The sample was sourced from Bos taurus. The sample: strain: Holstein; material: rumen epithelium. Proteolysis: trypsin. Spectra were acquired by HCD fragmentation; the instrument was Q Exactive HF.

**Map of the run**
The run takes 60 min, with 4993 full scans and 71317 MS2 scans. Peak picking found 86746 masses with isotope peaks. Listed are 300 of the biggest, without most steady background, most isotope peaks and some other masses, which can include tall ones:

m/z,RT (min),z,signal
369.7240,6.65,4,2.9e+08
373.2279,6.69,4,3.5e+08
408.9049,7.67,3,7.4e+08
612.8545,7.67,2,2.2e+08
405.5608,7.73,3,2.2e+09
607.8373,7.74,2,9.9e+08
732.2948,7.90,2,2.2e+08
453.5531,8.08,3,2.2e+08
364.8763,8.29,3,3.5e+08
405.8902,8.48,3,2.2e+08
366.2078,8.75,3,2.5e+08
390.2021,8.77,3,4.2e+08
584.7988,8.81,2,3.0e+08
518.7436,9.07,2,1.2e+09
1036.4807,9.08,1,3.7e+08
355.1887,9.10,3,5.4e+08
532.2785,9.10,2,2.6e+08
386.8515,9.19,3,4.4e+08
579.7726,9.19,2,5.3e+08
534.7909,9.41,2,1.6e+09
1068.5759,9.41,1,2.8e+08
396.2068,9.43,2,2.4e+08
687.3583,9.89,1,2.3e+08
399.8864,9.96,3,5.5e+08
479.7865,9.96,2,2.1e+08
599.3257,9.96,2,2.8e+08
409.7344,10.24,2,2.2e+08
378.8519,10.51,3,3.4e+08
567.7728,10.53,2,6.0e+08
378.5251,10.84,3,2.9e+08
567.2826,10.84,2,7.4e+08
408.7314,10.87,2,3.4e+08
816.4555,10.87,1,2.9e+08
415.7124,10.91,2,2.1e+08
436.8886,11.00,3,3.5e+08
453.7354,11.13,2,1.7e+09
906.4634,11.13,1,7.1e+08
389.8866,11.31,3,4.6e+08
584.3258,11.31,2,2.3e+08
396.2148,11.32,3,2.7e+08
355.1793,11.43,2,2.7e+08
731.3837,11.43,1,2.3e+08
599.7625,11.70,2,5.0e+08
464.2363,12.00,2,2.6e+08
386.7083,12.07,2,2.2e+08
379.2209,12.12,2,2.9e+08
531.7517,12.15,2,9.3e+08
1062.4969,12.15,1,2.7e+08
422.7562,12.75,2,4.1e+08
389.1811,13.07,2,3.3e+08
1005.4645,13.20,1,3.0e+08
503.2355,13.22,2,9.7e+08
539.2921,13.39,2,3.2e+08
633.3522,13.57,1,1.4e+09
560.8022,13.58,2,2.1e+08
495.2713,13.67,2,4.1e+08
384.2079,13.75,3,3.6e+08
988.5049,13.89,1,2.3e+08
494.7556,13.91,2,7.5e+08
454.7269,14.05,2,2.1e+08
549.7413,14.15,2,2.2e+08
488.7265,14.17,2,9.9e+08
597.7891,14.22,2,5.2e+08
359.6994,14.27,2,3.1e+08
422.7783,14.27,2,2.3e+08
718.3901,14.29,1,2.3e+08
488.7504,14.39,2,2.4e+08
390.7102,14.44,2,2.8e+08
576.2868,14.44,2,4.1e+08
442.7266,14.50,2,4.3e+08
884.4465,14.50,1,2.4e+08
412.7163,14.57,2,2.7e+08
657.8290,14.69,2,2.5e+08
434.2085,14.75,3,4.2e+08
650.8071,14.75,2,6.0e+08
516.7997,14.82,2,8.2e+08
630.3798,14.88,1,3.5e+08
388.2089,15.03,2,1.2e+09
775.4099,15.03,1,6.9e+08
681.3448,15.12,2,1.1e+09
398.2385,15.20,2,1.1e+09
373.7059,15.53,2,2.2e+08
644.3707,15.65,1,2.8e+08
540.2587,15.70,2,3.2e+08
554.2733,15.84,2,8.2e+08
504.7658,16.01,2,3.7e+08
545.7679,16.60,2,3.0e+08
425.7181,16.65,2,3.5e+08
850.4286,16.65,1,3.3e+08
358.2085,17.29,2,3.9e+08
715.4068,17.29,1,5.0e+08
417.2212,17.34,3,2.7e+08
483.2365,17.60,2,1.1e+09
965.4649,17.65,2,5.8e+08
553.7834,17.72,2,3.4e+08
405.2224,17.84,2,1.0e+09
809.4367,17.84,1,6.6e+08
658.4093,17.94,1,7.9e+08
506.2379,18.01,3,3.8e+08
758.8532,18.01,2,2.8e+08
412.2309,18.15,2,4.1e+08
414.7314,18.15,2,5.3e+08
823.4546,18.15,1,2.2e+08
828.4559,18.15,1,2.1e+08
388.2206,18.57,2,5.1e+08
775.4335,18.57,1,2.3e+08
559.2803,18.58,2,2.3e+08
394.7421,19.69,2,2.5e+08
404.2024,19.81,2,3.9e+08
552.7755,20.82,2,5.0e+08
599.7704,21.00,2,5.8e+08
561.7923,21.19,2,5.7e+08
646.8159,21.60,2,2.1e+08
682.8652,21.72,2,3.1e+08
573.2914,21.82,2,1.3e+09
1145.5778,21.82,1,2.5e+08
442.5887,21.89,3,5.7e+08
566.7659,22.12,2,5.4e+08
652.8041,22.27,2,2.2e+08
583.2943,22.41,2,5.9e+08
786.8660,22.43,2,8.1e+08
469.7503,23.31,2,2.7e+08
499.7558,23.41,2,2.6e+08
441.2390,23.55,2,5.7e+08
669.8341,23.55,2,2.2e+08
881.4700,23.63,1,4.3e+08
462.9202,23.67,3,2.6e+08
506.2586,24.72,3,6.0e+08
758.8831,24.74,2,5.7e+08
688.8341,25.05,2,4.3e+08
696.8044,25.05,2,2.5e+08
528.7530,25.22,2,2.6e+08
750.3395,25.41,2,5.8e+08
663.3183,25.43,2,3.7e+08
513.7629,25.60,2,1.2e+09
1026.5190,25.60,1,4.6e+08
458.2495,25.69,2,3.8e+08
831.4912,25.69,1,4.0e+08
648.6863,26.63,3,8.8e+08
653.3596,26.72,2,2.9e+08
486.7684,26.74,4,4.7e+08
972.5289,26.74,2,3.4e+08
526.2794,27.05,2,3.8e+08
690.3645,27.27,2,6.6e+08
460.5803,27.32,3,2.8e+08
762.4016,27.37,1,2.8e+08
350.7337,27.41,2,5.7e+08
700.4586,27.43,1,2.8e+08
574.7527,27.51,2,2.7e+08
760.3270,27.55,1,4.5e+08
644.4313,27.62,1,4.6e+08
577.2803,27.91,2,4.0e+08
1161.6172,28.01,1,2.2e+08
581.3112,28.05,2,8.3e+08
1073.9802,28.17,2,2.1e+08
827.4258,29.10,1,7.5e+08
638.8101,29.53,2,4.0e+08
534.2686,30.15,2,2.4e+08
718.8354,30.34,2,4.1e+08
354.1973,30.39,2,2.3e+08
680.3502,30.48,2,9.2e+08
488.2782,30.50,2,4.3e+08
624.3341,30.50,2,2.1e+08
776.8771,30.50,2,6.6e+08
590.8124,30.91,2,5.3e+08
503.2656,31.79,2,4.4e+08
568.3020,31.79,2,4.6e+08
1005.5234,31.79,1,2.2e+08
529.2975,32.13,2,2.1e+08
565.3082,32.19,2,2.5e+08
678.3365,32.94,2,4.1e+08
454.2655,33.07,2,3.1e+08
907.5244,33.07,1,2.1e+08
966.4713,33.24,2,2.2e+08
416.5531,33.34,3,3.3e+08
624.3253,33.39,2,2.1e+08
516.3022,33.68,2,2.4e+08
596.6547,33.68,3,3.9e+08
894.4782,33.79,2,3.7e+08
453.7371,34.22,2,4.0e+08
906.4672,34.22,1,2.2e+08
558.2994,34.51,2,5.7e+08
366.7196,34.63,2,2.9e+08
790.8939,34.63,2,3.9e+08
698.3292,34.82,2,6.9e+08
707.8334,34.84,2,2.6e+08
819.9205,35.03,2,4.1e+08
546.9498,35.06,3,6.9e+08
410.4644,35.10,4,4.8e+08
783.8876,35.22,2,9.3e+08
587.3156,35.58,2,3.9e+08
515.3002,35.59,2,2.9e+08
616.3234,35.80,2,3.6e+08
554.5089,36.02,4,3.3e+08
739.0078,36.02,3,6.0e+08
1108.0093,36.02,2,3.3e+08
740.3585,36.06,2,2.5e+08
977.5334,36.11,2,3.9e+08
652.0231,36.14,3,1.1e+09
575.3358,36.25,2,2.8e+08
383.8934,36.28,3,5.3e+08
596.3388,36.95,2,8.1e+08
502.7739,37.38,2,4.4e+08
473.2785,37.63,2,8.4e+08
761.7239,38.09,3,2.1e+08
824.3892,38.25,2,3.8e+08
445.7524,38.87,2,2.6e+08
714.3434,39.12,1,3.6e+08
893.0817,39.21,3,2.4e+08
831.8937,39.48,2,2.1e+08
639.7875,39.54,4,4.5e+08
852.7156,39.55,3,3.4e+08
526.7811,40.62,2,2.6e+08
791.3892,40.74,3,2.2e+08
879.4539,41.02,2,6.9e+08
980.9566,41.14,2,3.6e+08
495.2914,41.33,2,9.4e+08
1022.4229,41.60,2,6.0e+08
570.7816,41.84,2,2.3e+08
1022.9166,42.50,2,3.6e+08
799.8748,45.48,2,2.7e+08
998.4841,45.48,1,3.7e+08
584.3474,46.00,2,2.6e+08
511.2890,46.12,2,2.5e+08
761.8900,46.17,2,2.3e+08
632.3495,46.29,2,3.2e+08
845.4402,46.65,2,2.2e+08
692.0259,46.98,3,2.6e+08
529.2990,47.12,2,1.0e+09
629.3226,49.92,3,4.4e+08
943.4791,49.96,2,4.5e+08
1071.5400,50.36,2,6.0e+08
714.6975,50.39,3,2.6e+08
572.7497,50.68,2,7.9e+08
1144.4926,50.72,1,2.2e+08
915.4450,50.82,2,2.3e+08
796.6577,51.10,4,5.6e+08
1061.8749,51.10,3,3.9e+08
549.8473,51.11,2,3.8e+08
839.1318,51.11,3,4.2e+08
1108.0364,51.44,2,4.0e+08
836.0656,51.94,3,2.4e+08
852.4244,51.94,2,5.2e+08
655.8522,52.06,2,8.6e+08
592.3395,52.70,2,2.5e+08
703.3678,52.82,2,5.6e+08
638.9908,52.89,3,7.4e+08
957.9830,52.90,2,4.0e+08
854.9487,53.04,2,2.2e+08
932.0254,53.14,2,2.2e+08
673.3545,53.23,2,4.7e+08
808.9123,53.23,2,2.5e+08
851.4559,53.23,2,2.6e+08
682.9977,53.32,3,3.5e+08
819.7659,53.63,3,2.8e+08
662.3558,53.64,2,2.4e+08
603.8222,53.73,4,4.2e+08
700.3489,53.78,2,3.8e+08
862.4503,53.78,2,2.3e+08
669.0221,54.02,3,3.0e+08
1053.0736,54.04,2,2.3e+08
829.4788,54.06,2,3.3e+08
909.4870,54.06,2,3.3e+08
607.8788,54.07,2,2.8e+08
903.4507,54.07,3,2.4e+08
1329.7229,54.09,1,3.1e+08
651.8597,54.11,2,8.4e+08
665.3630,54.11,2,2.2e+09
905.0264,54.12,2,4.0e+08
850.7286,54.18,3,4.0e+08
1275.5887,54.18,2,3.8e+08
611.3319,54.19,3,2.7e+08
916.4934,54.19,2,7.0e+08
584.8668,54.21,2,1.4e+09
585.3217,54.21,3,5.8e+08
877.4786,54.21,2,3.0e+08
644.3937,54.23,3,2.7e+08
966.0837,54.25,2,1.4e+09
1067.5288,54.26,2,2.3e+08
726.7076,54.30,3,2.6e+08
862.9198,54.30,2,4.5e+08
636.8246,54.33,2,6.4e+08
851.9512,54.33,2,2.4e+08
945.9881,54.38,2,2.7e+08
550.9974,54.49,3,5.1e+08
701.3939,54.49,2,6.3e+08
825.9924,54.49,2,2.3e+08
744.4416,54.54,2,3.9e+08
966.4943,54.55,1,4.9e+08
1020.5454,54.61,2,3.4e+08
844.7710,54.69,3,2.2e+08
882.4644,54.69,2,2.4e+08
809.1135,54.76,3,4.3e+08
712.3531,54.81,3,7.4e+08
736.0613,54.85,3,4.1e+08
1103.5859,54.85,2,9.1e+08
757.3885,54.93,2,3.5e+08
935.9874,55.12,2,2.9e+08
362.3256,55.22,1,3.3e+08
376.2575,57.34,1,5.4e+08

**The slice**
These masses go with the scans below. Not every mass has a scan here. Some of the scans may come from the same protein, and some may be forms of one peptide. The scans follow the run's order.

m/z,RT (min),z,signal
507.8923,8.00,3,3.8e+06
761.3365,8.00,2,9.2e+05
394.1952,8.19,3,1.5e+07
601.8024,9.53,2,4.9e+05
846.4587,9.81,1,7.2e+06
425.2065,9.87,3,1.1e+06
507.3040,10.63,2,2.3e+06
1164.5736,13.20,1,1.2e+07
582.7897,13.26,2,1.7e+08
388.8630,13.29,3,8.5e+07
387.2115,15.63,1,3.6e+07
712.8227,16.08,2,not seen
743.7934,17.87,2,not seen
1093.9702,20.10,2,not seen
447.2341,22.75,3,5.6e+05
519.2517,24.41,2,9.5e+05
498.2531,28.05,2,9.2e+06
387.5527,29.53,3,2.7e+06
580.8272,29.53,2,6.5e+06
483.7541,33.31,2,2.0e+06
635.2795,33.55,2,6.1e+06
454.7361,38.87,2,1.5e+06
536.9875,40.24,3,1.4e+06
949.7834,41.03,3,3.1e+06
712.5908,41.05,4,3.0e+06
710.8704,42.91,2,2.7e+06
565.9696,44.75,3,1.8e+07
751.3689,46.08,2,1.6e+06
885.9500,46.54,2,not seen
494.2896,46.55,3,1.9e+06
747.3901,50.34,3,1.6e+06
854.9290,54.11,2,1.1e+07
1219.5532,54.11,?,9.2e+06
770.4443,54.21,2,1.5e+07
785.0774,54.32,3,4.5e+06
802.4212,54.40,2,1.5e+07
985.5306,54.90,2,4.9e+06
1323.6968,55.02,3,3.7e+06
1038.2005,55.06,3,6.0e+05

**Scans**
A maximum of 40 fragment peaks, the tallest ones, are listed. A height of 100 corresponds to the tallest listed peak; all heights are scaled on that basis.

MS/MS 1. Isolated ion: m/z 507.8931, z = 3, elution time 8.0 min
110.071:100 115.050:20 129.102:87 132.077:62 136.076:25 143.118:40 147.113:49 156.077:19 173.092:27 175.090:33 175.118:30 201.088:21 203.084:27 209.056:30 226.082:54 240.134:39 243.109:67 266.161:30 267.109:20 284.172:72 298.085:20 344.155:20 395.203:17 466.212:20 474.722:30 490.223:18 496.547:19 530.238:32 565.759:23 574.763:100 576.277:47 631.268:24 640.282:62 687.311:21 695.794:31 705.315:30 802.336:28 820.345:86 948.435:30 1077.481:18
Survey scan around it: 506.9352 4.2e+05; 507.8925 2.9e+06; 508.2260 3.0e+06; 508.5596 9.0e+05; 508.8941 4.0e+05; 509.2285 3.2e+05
Ranked matches:
1) NQMAEKDEYEHK [very strong, 99%]
Peak annotations:
147.113 y1
284.172 y2
576.277 y4
705.315 y5
820.345 y6
948.435 y7
474.722 y7++
1077.481 y8
574.763 y9++
640.282 y10++
243.109 b2
129.102 y1-H2O
266.161 y2-H2O
395.203 y3-H2O
687.311 y5-H2O
344.155 y5-H2O++
802.336 y6-H2O
466.212 y7-NH3++
530.238 y8-H2O++
565.759 y9-H2O++
695.794 y11-NH3++
226.082 b2-NH3
173.092 AE-CO internal
175.090 MA-CO internal
201.088 AE internal
203.084 MA internal
267.109 EH internal
110.071 H immonium
136.076 Y immonium

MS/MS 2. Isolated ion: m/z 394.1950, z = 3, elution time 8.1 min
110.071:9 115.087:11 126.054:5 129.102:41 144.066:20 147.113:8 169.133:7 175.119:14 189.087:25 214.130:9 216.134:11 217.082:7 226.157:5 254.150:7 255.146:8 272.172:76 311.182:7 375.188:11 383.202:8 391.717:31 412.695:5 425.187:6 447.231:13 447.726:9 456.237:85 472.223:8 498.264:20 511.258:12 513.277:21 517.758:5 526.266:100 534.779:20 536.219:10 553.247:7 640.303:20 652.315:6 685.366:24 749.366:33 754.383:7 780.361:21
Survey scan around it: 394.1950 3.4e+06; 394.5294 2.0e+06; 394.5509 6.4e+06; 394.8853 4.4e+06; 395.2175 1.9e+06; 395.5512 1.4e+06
Ranked matches:
1) DTSKPVQMM(+15.99)K [weak, 55%]
2) DTSKPVQM(+15.99)MK [weak, 40%]
Peak annotations (top candidate):
147.113 y1
425.187 y3
553.247 y4
652.315 y5
749.366 y6
375.188 y6++
217.082 b2
129.102 y1-H2O
536.219 y4-NH3
685.366 y6-CH4SO
189.087 a2

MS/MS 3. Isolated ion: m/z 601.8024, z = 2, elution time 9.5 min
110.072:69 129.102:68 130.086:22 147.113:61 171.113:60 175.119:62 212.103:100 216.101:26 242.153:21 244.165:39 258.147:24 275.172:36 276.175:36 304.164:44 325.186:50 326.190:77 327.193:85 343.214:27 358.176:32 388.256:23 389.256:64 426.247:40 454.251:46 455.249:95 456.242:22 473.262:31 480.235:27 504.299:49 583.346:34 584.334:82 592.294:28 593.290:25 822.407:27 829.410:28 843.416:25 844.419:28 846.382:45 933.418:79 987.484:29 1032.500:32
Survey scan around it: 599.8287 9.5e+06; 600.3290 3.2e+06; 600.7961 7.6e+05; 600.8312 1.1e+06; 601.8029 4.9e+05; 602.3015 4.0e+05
Ranked matches:
1) VAVSSC(+57.02)SSHIR [moderate, 80%]
2) something unlisted [very weak, 20%]
Peak annotations:
175.119 y1
846.382 y7
933.418 y8
171.113 b2
593.290 parent-NH3++
110.072 H immonium

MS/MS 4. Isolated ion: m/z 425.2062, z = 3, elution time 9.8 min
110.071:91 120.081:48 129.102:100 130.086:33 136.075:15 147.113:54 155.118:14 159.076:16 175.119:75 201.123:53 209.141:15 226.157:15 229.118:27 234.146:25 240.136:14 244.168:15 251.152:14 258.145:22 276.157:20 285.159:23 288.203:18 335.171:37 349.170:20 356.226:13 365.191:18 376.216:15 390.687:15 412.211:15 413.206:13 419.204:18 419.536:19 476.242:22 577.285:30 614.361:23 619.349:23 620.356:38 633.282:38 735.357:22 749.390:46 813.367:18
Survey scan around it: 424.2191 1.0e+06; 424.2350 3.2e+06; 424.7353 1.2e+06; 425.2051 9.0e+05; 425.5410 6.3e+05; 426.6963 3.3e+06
Ranked matches:
1) (+26.02)-FKEEHTAEEK [very weak, 35%]
2) something unlisted [moderate, 65%]
Peak annotations:
147.113 y1
276.157 y2
476.242 y4
577.285 y5
349.170 b5++
129.102 y1-H2O
130.086 y1-NH3
258.145 y2-H2O
285.159 b2-NH3
390.687 b6-H2O++
419.204 parent-H2O+++
419.536 parent-NH3+++
110.071 H immonium
120.081 F immonium

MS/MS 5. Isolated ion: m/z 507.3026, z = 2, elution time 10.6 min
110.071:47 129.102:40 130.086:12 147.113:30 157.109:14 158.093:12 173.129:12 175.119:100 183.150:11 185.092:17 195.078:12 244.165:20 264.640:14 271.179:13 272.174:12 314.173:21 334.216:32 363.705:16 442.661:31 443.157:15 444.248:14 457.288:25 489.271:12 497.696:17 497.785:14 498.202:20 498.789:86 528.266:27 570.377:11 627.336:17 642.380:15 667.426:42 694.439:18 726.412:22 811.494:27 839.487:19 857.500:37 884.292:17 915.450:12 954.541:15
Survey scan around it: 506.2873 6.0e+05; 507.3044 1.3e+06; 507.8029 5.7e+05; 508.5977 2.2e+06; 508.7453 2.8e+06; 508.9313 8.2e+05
Ranked matches:
1) RYAHVVLR [very strong, 99%]
Peak annotations:
175.119 y1
694.439 y6
857.500 y7
528.266 b4
264.640 b4++
627.336 b5
314.173 b5++
726.412 b6
363.705 b6++
839.487 b7
157.109 y1-H2O
158.093 y1-NH3
271.179 y2-NH3
811.494 a7
498.789 parent-NH3++
110.071 H immonium

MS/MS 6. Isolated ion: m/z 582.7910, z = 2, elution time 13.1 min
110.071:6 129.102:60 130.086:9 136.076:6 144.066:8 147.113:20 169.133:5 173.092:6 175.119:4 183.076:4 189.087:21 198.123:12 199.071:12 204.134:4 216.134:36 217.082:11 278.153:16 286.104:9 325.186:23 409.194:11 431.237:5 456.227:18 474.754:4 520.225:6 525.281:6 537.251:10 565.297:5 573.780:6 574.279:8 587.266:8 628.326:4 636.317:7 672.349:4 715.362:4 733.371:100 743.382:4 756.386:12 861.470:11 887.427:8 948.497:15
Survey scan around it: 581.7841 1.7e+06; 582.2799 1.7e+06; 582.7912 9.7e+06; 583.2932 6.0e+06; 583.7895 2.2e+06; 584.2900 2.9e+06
Ranked matches:
1) DTSKPVQMMK [very strong, 99%]
Peak annotations:
147.113 y1
278.153 y2
409.194 y3
537.251 y4
636.317 y5
733.371 y6
861.470 y7
431.237 y7++
948.497 y8
474.754 y8++
525.281 y9++
217.082 b2
628.326 b6
756.386 b7
887.427 b8
129.102 y1-H2O
130.086 y1-NH3
520.225 y4-NH3
199.071 b2-H2O
286.104 b3-H2O
189.087 a2
573.780 parent-H2O++
574.279 parent-NH3++
198.123 SK-H2O internal
216.134 SK internal
325.186 PVQ internal
456.227 PVQM internal
587.266 PVQMM internal

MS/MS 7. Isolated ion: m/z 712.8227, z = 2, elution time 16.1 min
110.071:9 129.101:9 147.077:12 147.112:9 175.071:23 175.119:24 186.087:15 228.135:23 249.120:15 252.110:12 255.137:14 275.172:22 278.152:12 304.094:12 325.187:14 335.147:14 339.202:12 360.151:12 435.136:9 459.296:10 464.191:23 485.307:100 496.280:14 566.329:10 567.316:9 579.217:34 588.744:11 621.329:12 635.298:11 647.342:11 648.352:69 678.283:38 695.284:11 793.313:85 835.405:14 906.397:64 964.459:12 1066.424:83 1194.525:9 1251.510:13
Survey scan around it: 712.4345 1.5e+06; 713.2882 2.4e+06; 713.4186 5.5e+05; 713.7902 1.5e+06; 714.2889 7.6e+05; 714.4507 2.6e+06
Ranked matches:
1) ETTEESITETER [strong, 90%]
Peak annotations:
175.119 y1
635.298 y5
835.405 y7
964.459 y8
1194.525 y10
Apparently also in the isolation window: SSGQC(+57.02)LDVDEC(+57.02)R (2+, m/z 713.29): b2 175.071, y2 335.147, b4 360.151, y3 464.191, y4 579.217, y5 678.283, y6 793.313, y7 906.397, y8 1066.424, y10 1251.510

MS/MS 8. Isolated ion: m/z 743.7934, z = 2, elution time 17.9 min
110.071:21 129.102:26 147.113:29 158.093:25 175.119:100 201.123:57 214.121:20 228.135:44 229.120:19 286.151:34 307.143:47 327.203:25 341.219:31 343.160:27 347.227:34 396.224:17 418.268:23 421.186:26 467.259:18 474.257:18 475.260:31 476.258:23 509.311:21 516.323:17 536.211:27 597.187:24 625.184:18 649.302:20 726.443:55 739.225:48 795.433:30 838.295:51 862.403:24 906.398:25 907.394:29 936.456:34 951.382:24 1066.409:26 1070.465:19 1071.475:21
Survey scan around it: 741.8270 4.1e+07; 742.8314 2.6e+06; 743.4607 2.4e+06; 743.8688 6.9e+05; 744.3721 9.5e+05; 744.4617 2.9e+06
Ranked matches:
1) C(+39.99)PSC(+57.02)HNVIDNC(+57.02)K [moderate, 70%]
2) something unlisted [very weak, 30%]
Peak annotations:
147.113 y1
307.143 y2
421.186 y3
536.211 y4
649.302 y5
862.403 y7
625.184 b5
739.225 b6
838.295 b7
951.382 b8
1066.409 b9
129.102 y1-H2O
597.187 a5
327.203 NVI internal
343.160 IDN internal
110.071 H immonium

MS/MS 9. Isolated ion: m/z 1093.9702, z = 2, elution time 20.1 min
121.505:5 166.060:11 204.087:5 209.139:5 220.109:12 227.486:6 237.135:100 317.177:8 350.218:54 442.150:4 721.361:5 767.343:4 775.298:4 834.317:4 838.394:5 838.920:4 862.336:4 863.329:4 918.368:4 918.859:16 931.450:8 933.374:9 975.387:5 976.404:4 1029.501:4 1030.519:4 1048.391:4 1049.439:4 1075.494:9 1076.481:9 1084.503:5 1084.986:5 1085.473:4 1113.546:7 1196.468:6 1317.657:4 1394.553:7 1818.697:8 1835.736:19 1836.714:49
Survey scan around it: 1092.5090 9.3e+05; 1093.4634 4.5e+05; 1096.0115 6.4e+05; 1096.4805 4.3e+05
Ranked matches:
1) VHIPN(+0.98)DDAQFDASHC(+57.02)DSEK via the M+1 peak [moderate, 65%]
2) VHIPNDDAQFDASHC(+57.02)DSEK via the M+2 peak [very weak, 20%]
Peak annotations (top candidate):
775.298 y6
862.336 y7
933.374 y8
1048.391 y9
1394.553 y12
1836.714 y16
918.859 y16++
975.387 y17++
237.135 b2
350.218 b3
1818.697 y16-H2O
209.139 a2

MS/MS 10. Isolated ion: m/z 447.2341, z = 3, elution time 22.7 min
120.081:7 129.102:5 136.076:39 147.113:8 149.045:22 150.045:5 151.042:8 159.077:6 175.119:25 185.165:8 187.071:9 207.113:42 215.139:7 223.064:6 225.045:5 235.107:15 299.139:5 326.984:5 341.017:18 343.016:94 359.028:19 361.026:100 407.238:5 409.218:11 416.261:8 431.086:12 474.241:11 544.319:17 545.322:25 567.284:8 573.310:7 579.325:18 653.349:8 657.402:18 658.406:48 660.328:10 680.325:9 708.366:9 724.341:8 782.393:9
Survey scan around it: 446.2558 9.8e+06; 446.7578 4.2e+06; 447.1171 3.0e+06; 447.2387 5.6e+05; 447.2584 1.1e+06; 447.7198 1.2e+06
Ranked matches:
1) HLGVC(+57.02)ISVANNR [weak, 45%]
2) HIGVC(+57.02)ISVANNR [weak, 45%]
Peak annotations (top candidate):
175.119 y1
474.241 y4
573.310 y5
407.238 b4

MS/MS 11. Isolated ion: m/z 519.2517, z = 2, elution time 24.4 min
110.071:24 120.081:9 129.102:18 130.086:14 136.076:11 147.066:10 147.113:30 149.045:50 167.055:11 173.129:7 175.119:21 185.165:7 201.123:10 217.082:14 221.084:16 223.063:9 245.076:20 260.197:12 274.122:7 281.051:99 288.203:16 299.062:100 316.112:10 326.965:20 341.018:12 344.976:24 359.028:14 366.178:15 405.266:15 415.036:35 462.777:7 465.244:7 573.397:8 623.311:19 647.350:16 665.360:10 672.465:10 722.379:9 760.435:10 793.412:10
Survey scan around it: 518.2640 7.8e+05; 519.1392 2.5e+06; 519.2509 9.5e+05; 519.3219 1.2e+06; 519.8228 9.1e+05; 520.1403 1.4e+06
Ranked matches:
1) DEAVYGDLR [very strong, 99%]
Peak annotations:
175.119 y1
288.203 y2
623.311 y5
722.379 y6
793.412 y7
245.076 b2
316.112 b3
217.082 a2
136.076 Y immonium
Apparently also in the isolation window: LDHVVTIIK (2+, m/z 519.32): y1 147.113, y2 260.197, b3 366.178, b4 465.244, y5 573.397, b6 665.360, y6 672.465

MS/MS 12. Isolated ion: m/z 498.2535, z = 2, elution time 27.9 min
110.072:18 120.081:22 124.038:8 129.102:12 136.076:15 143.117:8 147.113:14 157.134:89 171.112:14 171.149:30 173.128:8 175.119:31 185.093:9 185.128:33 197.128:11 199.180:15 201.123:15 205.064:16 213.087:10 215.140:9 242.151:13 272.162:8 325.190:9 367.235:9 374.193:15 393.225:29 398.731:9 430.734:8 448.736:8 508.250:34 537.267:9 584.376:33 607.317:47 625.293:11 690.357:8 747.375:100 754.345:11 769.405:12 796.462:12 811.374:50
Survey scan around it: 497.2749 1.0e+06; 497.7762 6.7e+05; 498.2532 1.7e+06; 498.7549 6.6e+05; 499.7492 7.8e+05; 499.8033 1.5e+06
Ranked matches:
1) ALGM(+15.99)VDAFR [very strong, 99%]
Peak annotations:
175.119 y1
393.225 y3
508.250 y4
607.317 y5
754.345 y6
811.374 y7
185.128 b2
242.151 b3
690.357 y6-CH4SO
747.375 y7-CH4SO
157.134 a2
143.117 LG-CO internal
171.112 LG internal
205.064 GM(+15.99) internal
120.081 F immonium

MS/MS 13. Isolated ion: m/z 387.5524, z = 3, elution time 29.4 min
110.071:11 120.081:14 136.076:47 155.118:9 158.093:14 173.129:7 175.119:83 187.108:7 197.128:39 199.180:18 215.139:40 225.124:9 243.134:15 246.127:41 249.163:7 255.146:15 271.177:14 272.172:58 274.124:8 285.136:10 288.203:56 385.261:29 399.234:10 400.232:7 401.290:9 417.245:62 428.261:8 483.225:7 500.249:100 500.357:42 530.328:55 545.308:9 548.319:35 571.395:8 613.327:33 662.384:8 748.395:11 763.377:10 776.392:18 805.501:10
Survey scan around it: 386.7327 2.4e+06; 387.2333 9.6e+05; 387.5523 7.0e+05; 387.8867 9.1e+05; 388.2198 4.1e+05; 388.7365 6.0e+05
Ranked matches:
1) REVDLYLPR [very strong, 99%]
Peak annotations:
175.119 y1
272.172 y2
385.261 y3
548.319 y4
500.249 b4
613.327 b5
776.392 b6
158.093 y1-NH3
255.146 y2-NH3
483.225 b4-NH3
748.395 a6
136.076 Y immonium

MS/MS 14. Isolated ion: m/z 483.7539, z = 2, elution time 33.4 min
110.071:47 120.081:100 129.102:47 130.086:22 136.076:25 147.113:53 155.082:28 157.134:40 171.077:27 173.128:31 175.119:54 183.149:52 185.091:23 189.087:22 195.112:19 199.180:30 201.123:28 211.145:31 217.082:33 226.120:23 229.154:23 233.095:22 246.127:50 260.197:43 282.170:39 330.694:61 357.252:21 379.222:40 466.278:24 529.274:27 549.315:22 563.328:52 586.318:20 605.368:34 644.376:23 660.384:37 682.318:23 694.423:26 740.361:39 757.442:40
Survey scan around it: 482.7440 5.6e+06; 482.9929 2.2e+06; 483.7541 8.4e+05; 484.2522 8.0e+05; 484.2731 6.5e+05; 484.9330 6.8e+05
Ranked matches:
1) ETMTMILK [moderate, 70%]
2) something unlisted [very weak, 30%]
Peak annotations:
147.113 y1
260.197 y2
605.368 y5
129.102 y1-H2O
130.086 y1-NH3

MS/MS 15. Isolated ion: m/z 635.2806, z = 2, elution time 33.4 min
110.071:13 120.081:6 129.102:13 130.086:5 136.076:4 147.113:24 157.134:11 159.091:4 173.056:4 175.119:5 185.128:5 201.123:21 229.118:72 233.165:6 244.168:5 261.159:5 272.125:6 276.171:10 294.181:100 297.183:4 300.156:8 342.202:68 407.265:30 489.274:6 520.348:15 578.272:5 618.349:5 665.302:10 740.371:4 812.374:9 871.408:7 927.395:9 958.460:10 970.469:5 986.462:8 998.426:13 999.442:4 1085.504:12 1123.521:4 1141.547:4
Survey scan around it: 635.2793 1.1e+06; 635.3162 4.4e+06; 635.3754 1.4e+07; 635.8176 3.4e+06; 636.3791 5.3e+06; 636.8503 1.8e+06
Ranked matches:
1) DGVADFSGMTGGR [strong, 90%]
Peak annotations:
175.119 y1
578.272 y6
665.302 y7
812.374 y8
927.395 y9
998.426 y10
173.056 b2
272.125 b3
120.081 F immonium

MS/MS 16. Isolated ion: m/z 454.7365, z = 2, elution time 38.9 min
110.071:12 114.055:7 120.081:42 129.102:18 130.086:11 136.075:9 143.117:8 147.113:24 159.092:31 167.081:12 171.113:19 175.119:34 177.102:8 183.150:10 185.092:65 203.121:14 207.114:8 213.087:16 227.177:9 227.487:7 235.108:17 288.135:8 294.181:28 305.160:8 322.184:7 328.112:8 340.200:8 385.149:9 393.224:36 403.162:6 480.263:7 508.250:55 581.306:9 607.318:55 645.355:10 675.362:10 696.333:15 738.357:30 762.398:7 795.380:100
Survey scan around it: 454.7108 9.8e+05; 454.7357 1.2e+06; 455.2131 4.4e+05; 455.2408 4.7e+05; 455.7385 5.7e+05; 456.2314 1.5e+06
Relative to scan 12, the neutral mass is about 87.03 Da lighter. Recurring here: that scan's y1, y3, y4 and y5.
Ranked matches:
1) LGMVDAFR [very strong, 99%]
Peak annotations:
175.119 y1
322.184 y2
393.224 y3
508.250 y4
607.318 y5
738.357 y6
795.380 y7
171.113 b2
305.160 y2-NH3
143.117 a2
288.135 GMV internal
403.162 GMVD internal
120.081 F immonium

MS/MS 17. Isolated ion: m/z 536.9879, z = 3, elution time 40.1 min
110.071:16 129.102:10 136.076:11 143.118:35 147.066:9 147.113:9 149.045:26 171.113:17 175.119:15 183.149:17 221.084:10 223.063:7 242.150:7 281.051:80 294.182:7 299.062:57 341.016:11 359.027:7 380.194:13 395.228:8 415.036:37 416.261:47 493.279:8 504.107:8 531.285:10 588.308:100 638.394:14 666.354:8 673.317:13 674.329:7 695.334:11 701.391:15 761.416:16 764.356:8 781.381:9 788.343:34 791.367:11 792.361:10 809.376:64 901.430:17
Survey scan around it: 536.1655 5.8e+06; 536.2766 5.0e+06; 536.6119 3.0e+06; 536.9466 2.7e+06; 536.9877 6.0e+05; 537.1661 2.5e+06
Ranked matches:
1) KIQLYDPILQIHK [strong, 90%]
Peak annotations:
147.113 y1
638.394 y5
761.416 b6
129.102 y1-H2O
416.261 y7-NH3++
110.071 H immonium
136.076 Y immonium
Apparently also in the isolation window: ELHLSDNPLGDAGLR (3+, m/z 536.28): y1 175.119, b3 380.194, b4 493.279, y5 531.285, y6 588.308, b6 695.334, y7 701.391, b7 809.376

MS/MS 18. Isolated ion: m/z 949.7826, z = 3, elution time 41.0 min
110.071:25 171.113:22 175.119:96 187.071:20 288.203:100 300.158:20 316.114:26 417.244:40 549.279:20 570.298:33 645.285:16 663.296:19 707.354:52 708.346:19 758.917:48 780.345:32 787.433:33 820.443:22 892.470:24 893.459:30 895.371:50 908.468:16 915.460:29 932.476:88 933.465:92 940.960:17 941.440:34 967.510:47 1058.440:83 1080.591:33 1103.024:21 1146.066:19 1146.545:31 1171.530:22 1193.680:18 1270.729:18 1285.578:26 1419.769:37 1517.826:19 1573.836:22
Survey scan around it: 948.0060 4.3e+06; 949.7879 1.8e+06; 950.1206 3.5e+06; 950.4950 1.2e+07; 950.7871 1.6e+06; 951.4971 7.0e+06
Ranked matches:
1) IGEEQSAEDAEDGPPELLFIHGGHTAK [strong, 90%]
Peak annotations:
570.298 y6
707.354 y7
820.443 y8
967.510 y9
1080.591 y10
1193.680 y11
1419.769 y13
758.917 y14++
1573.836 y15
787.433 y15++
1146.066 y22++
171.113 b2
300.158 b3
316.114 GEE internal
110.071 H immonium

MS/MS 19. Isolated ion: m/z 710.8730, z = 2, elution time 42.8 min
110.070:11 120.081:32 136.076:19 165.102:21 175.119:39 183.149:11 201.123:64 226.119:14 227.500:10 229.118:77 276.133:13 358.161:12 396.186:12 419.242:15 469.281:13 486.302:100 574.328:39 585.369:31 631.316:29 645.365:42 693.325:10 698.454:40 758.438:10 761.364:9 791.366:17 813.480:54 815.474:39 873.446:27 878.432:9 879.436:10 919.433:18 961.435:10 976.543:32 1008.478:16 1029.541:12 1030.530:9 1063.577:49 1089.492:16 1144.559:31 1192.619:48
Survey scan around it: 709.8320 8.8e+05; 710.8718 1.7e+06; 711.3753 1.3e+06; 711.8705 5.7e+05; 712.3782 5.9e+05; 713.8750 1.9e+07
Ranked matches:
1) VEESYDLVPTLR [very strong, 99%]
Peak annotations:
175.119 y1
486.302 y4
585.369 y5
698.454 y6
813.480 y7
976.543 y8
1063.577 y9
1192.619 y10
229.118 b2
358.161 b3
201.123 a2
136.076 Y immonium
Apparently also in the isolation window: FQDGVLEPDFPR (2+, m/z 710.35): b2 276.133, y3 419.242, y5 631.316, y7 873.446, y9 1029.541, y10 1144.559

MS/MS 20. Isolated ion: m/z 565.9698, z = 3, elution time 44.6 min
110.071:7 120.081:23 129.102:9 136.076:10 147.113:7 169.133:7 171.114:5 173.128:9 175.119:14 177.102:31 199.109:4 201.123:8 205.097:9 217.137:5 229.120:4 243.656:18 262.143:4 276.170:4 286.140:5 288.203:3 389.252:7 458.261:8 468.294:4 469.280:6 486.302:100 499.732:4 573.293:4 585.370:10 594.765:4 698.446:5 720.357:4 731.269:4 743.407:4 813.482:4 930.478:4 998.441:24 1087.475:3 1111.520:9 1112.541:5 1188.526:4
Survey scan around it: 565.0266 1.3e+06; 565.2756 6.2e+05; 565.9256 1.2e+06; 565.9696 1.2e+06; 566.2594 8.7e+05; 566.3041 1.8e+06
Against scan 19, the neutral mass is about 275.16 Da heavier. The peaks in common include that scan's y1, y4, y5, y6 and y7.
Ranked matches:
1) FKVEESYDLVPTLR [very strong, 99%]
Peak annotations:
175.119 y1
288.203 y2
389.252 y3
486.302 y4
243.656 y4++
585.370 y5
698.446 y6
813.482 y7
276.170 b2
720.357 b6
998.441 b8
499.732 b8++
1111.520 b9
468.294 y4-H2O
469.280 y4-NH3
171.114 PT-CO internal
199.109 PT internal
201.123 VE-CO internal
229.120 VE internal
120.081 F immonium
136.076 Y immonium

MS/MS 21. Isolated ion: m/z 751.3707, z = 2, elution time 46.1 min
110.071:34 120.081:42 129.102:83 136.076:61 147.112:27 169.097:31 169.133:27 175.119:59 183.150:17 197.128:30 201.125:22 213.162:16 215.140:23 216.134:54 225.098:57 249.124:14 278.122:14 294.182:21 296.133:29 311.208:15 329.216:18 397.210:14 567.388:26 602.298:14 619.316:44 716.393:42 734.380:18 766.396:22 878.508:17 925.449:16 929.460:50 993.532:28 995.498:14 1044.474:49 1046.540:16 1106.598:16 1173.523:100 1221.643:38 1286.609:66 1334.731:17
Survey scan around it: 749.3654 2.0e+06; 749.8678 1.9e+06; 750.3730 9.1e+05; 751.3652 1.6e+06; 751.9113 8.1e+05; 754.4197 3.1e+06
Ranked matches:
1) SKIEDYFPEFAR [very strong, 99%]
Peak annotations:
175.119 y1
619.316 y5
766.396 y6
929.460 y7
1044.474 y8
1173.523 y9
1286.609 y10
216.134 b2
329.216 b3
602.298 y5-NH3
311.208 b3-H2O
120.081 F immonium
136.076 Y immonium

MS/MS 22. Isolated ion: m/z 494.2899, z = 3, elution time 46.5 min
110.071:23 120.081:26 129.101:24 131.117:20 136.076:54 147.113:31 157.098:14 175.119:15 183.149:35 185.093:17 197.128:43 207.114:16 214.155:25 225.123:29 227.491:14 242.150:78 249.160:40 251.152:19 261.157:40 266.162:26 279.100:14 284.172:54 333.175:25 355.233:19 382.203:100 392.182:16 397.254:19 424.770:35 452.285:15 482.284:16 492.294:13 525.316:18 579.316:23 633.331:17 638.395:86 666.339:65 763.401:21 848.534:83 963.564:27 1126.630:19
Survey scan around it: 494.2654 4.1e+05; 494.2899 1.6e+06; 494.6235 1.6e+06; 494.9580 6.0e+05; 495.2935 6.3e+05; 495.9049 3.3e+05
Compared with scan 17, this peptide measures about 128.09 Da lighter. Recurring here: scan 17's y1 and y5. Shifted by that mass: that scan's b6 to 633.331 (b5 here).
Ranked matches:
1) IQLYDPILQIHK [very strong, 99%]
Peak annotations:
147.113 y1
284.172 y2
397.254 y3
525.316 y4
638.395 y5
848.534 y7
424.770 y7++
963.564 y8
482.284 y8++
1126.630 y9
242.150 b2
355.233 b3
633.331 b5
129.101 y1-H2O
266.162 y2-H2O
225.123 b2-NH3
214.155 a2
251.152 IH internal
279.100 YD internal
392.182 LYD internal
452.285 PILQ internal
492.294 LQIH internal
110.071 H immonium
136.076 Y immonium

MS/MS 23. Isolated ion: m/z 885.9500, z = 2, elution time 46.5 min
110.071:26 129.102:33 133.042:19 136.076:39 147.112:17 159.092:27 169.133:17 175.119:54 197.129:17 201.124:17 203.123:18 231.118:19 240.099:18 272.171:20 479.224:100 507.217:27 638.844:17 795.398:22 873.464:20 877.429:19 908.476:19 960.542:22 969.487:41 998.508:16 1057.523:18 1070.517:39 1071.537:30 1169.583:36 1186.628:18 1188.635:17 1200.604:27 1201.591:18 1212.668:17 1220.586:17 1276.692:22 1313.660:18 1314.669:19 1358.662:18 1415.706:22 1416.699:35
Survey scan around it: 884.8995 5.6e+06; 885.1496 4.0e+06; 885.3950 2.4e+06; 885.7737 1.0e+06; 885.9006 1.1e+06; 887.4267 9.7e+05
Ranked matches:
1) LSQELEYITEDFKR [very strong, 99%]
Peak annotations:
175.119 y1
795.398 y6
908.476 y7
1071.537 y8
1200.604 y9
1313.660 y10
201.124 b2
877.429 parent-NH3++
136.076 Y immonium
1314.669 y10 iso1

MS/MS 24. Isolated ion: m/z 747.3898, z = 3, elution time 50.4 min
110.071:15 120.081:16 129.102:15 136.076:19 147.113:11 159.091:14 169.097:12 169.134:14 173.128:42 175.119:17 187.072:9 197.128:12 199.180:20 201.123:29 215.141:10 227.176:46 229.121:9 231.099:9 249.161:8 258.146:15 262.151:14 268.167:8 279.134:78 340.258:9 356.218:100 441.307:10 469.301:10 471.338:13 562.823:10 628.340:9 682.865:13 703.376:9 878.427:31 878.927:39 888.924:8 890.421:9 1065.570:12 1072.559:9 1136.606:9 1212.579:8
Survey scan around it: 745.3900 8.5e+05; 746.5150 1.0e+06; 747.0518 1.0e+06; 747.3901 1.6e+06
Ranked matches:
1) ADAPVALVVHMAPEHVLLDSR [moderate, 70%]
2) something unlisted [very weak, 30%]
Peak annotations:
175.119 y1
262.151 y2
1065.570 y9
1136.606 y10
187.072 b2
110.071 H immonium

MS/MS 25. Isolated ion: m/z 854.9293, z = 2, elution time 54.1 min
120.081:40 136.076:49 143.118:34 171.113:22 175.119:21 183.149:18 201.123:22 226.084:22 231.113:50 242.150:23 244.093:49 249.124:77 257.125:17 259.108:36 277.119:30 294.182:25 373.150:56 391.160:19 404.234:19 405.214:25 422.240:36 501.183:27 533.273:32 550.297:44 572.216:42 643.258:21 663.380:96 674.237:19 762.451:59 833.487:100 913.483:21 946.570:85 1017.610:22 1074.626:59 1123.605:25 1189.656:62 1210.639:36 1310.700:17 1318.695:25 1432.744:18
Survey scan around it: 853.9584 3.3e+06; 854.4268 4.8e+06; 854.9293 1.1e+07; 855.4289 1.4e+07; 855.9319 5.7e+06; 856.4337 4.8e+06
Ranked matches:
1) EFNEDGALAVLQQFK [very strong, 99%]
Peak annotations:
294.182 y2
422.240 y3
550.297 y4
663.380 y5
762.451 y6
833.487 y7
946.570 y8
1017.610 y9
1074.626 y10
1189.656 y11
1318.695 y12
1432.744 y13
277.119 b2
391.160 b3
405.214 y3-NH3
533.273 y4-NH3
259.108 b2-H2O
373.150 b3-H2O
674.237 b6-H2O
249.124 a2
143.118 AV-CO internal
171.113 AV internal
226.084 NE-H2O internal
242.150 LQ internal
244.093 NE internal
257.125 QQ internal
120.081 F immonium

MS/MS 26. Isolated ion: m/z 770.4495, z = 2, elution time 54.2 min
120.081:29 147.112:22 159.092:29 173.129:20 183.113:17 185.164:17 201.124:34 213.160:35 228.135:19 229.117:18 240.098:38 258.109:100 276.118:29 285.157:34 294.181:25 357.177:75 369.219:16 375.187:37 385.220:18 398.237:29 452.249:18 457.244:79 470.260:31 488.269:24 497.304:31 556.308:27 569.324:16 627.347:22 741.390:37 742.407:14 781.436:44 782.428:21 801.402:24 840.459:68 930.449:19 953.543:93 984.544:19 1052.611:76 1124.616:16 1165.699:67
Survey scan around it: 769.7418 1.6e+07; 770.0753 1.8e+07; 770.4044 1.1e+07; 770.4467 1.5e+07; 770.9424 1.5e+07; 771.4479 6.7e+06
Ranked matches:
1) SSTVLVLVNAVYFK [strong, 90%]
Peak annotations:
147.112 y1
294.181 y2
457.244 y3
556.308 y4
627.347 y5
741.390 y6
840.459 y7
953.543 y8
1052.611 y9
1165.699 y10
276.118 b3
375.187 b4
488.269 b5
258.109 b3-H2O
357.177 b4-H2O
470.260 b5-H2O
569.324 b6-H2O
173.129 TV-CO internal
183.113 TV-H2O internal
185.164 VL-CO internal
201.124 TV internal
213.160 VL internal
285.157 VNA internal
398.237 LVNA internal
120.081 F immonium

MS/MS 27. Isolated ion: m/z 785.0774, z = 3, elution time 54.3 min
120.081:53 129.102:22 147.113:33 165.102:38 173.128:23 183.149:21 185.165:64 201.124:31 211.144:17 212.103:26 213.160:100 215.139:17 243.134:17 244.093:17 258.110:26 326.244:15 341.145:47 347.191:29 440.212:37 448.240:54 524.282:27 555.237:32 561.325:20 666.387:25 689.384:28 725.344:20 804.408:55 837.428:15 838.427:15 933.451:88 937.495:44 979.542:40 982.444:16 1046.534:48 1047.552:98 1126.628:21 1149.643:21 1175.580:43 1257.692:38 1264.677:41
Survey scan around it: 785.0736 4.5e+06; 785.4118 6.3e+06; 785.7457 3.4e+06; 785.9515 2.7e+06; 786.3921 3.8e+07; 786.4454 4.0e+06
Ranked matches:
1) VLLPNEVDGLQELEDQLTAEK [very strong, 99%]
Peak annotations:
147.113 y1
347.191 y3
448.240 y4
561.325 y5
689.384 y6
804.408 y7
933.451 y8
1046.534 y9
1175.580 y10
213.160 b2
326.244 b3
666.387 b6
937.495 b9
129.102 y1-H2O
185.165 a2
183.149 LP-CO internal
211.144 LP internal
212.103 PN internal
215.139 LT internal
243.134 EL internal
244.093 NE internal
258.110 QE internal
341.145 PNE internal
440.212 PNEV internal
555.237 PNEVD internal

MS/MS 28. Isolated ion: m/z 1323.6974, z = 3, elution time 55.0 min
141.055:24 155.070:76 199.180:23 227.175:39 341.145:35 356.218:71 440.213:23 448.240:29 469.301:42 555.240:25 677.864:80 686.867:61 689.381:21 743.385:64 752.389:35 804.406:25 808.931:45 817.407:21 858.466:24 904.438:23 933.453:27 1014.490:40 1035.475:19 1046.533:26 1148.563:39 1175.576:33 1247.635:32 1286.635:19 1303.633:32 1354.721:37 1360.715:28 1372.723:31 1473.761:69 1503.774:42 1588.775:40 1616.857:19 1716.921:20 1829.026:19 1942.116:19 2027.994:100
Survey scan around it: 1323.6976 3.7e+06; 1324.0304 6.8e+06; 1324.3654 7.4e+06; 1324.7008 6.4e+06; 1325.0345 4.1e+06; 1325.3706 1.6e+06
Against scan 27, this peptide measures about 1615.86 Da heavier. Shared peaks include that scan's y4, y6, y7, y8, y9 and y10. Moved by the same mass: that scan's b2 to 1829.026 (b16 here).
Ranked matches:
1) ILEIPYKGEELSMLVLLPNEVDGLQELEDQLTAEK [very strong, 99%]
Peak annotations:
448.240 y4
689.381 y6
804.406 y7
933.453 y8
1046.533 y9
1175.576 y10
1303.633 y11
1588.775 y14
1014.490 y18++
227.175 b2
356.218 b3
469.301 b4
1372.723 b12
686.867 b12++
1503.774 b13
752.389 b13++
1616.857 b14
808.931 b14++
858.466 b15++
1829.026 b16
1354.721 b12-H2O
677.864 b12-H2O++
743.385 b13-H2O++
199.180 a2
341.145 PNE internal
440.213 PNEV internal
555.240 PNEVD internal

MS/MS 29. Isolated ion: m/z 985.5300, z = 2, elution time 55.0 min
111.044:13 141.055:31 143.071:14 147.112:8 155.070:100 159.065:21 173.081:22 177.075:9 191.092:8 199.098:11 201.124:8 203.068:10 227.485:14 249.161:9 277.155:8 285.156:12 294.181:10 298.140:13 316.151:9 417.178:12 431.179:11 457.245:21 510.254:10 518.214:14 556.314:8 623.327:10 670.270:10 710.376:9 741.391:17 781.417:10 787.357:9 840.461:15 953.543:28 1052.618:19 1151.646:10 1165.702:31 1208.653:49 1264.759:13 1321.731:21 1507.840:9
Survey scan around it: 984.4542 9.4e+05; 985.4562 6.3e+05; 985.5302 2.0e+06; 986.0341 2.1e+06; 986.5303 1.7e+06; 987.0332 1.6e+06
Against scan 26, the neutral mass is about 430.16 Da heavier. The peaks in common include scan 26's y2, y3, y4, y6, y7, y8, y9 and y10.
Ranked matches:
1) DSLDSSTVLVLVNAVYFK [very strong, 99%]
Peak annotations:
147.112 y1
294.181 y2
457.245 y3
556.314 y4
741.391 y6
840.461 y7
953.543 y8
1052.618 y9
1165.702 y10
1264.759 y11
203.068 b2
316.151 b3
431.179 b4
518.214 b5
277.155 y2-NH3
298.140 b3-H2O
787.357 b8-H2O
285.156 VNA internal

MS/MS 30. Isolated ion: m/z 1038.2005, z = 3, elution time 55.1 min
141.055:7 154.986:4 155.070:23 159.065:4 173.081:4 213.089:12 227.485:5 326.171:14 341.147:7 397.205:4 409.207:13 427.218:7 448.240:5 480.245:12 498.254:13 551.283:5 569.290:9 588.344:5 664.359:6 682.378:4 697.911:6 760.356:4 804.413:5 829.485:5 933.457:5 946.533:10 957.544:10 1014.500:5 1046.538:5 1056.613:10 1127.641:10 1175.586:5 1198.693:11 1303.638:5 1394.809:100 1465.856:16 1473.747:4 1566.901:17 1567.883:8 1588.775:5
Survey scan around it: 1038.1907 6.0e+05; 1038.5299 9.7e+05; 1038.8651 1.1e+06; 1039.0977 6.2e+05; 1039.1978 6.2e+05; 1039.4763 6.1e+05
Against scan 27, this peptide measures about 759.37 Da heavier. Recurring here: that scan's y4, y7, y8, y9 and y10.
Ranked matches:
1) GEELSMLVLLPNEVDGLQELEDQLTAEK [strong, 90%]
Peak annotations:
448.240 y4
804.413 y7
933.457 y8
1046.538 y9
1175.586 y10
1303.638 y11
1473.747 y13
1588.775 y14
1014.500 y18++
760.356 b7

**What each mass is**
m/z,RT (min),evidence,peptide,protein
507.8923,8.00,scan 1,NQMAEKDEYEHK,HSPA2
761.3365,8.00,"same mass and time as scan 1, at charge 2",NQMAEKDEYEHK,HSPA2
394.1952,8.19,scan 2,DTSKPVQMM(+15.99)K (site uncertain),Serpin domain-containing protein (A0A3Q1ML33)
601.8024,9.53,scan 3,VAVSSC(+57.02)SSHIR (uncertain),"LBP, if the peptide is right"
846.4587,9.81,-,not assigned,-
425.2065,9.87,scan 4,(+26.02)-FKEEHTAEEK (only a guess),"Serpin domain-containing protein (A0A3Q1ML33), if the peptide is right"
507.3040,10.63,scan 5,RYAHVVLR,RPS18
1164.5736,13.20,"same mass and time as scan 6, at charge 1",DTSKPVQMMK,Serpin domain-containing protein (A0A3Q1ML33)
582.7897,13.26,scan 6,DTSKPVQMMK,Serpin domain-containing protein (A0A3Q1ML33)
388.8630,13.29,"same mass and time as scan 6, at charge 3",DTSKPVQMMK,Serpin domain-containing protein (A0A3Q1ML33)
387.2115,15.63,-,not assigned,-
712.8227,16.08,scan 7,ETTEESITETER,GDA
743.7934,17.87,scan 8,C(+39.99)PSC(+57.02)HNVIDNC(+57.02)K (uncertain),"NT5C3A, if the peptide is right"
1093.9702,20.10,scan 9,VHIPN(+0.98)DDAQFDASHC(+57.02)DSEK via the M+1 peak (uncertain),RBBP7
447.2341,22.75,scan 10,HLGVC(+57.02)ISVANNR (I or L uncertain),SYNCRIP
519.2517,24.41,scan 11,DEAVYGDLR,PSME2
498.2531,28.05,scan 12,ALGM(+15.99)VDAFR,Serpin domain-containing protein (A0A3Q1ML33)
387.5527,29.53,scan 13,REVDLYLPR,Serpin domain-containing protein (A0A3Q1ML33) (or a close relative)
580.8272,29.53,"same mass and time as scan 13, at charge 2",REVDLYLPR,Serpin domain-containing protein (A0A3Q1ML33) (or a close relative)
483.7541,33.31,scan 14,ETMTMILK (uncertain),"RPS6KA3, if the peptide is right"
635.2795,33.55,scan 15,DGVADFSGMTGGR,Serpin domain-containing protein (A0A3Q1ML33)
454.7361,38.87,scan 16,LGMVDAFR,Serpin domain-containing protein (A0A3Q1ML33)
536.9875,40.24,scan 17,KIQLYDPILQIHK,LBP
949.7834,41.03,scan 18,IGEEQSAEDAEDGPPELLFIHGGHTAK,RBBP7
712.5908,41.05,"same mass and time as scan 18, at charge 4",IGEEQSAEDAEDGPPELLFIHGGHTAK,RBBP7
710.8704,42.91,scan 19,VEESYDLVPTLR,Serpin domain-containing protein (A0A3Q1ML33)
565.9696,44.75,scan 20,FKVEESYDLVPTLR,Serpin domain-containing protein (A0A3Q1ML33)
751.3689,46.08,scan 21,SKIEDYFPEFAR,GNAS
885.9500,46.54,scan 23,LSQELEYITEDFKR,TPR
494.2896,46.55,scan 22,IQLYDPILQIHK,LBP
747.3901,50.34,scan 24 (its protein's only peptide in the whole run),ADAPVALVVHMAPEHVLLDSR (uncertain),"ELAC2, if the peptide is right (rests on one peptide)"
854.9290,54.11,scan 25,EFNEDGALAVLQQFK,SYNCRIP
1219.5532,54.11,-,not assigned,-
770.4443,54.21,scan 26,SSTVLVLVNAVYFK,Serpin domain-containing protein (A0A3Q1ML33)
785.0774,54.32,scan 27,VLLPNEVDGLQELEDQLTAEK,Serpin domain-containing protein (A0A3Q1ML33)
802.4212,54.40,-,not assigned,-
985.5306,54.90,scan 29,DSLDSSTVLVLVNAVYFK,Serpin domain-containing protein (A0A3Q1ML33)
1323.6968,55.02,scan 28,ILEIPYKGEELSMLVLLPNEVDGLQELEDQLTAEK,Serpin domain-containing protein (A0A3Q1ML33)
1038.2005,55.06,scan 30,GEELSMLVLLPNEVDGLQELEDQLTAEK,Serpin domain-containing protein (A0A3Q1ML33)

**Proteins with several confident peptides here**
- Scans 2, 6, 12, 13, 15, 16, 19, 20, 26, 27, 28, 29 and 30: 12 peptides of Serpin domain-containing protein (LOC519132, A0A3Q1ML33). These scans cover residues 166-183, 205-214, 231-265 and 278-322 of its 390 residues. 1 of the peptides could also come from a close relative. Scan 4 may belong here too.
- Scans 9 and 18: 2 peptides of Histone-binding protein RBBP7 (RBBP7, Q3SWX8). These scans cover residues 83-101 and 349-375 of its 425 residues.
- Scans 10 and 25: 2 peptides of Synaptotagmin binding cytoplasmic RNA interacting protein (SYNCRIP, A0ABI0NNB0). These scans cover residues 67-81 and 233-244 of its 562 residues.
- Scans 17 and 22: 2 peptides of Lipopolysaccharide-binding protein (LBP, Q2TBI0). These scans cover residues 455-467 of its 481 residues. Scan 3 may belong here too.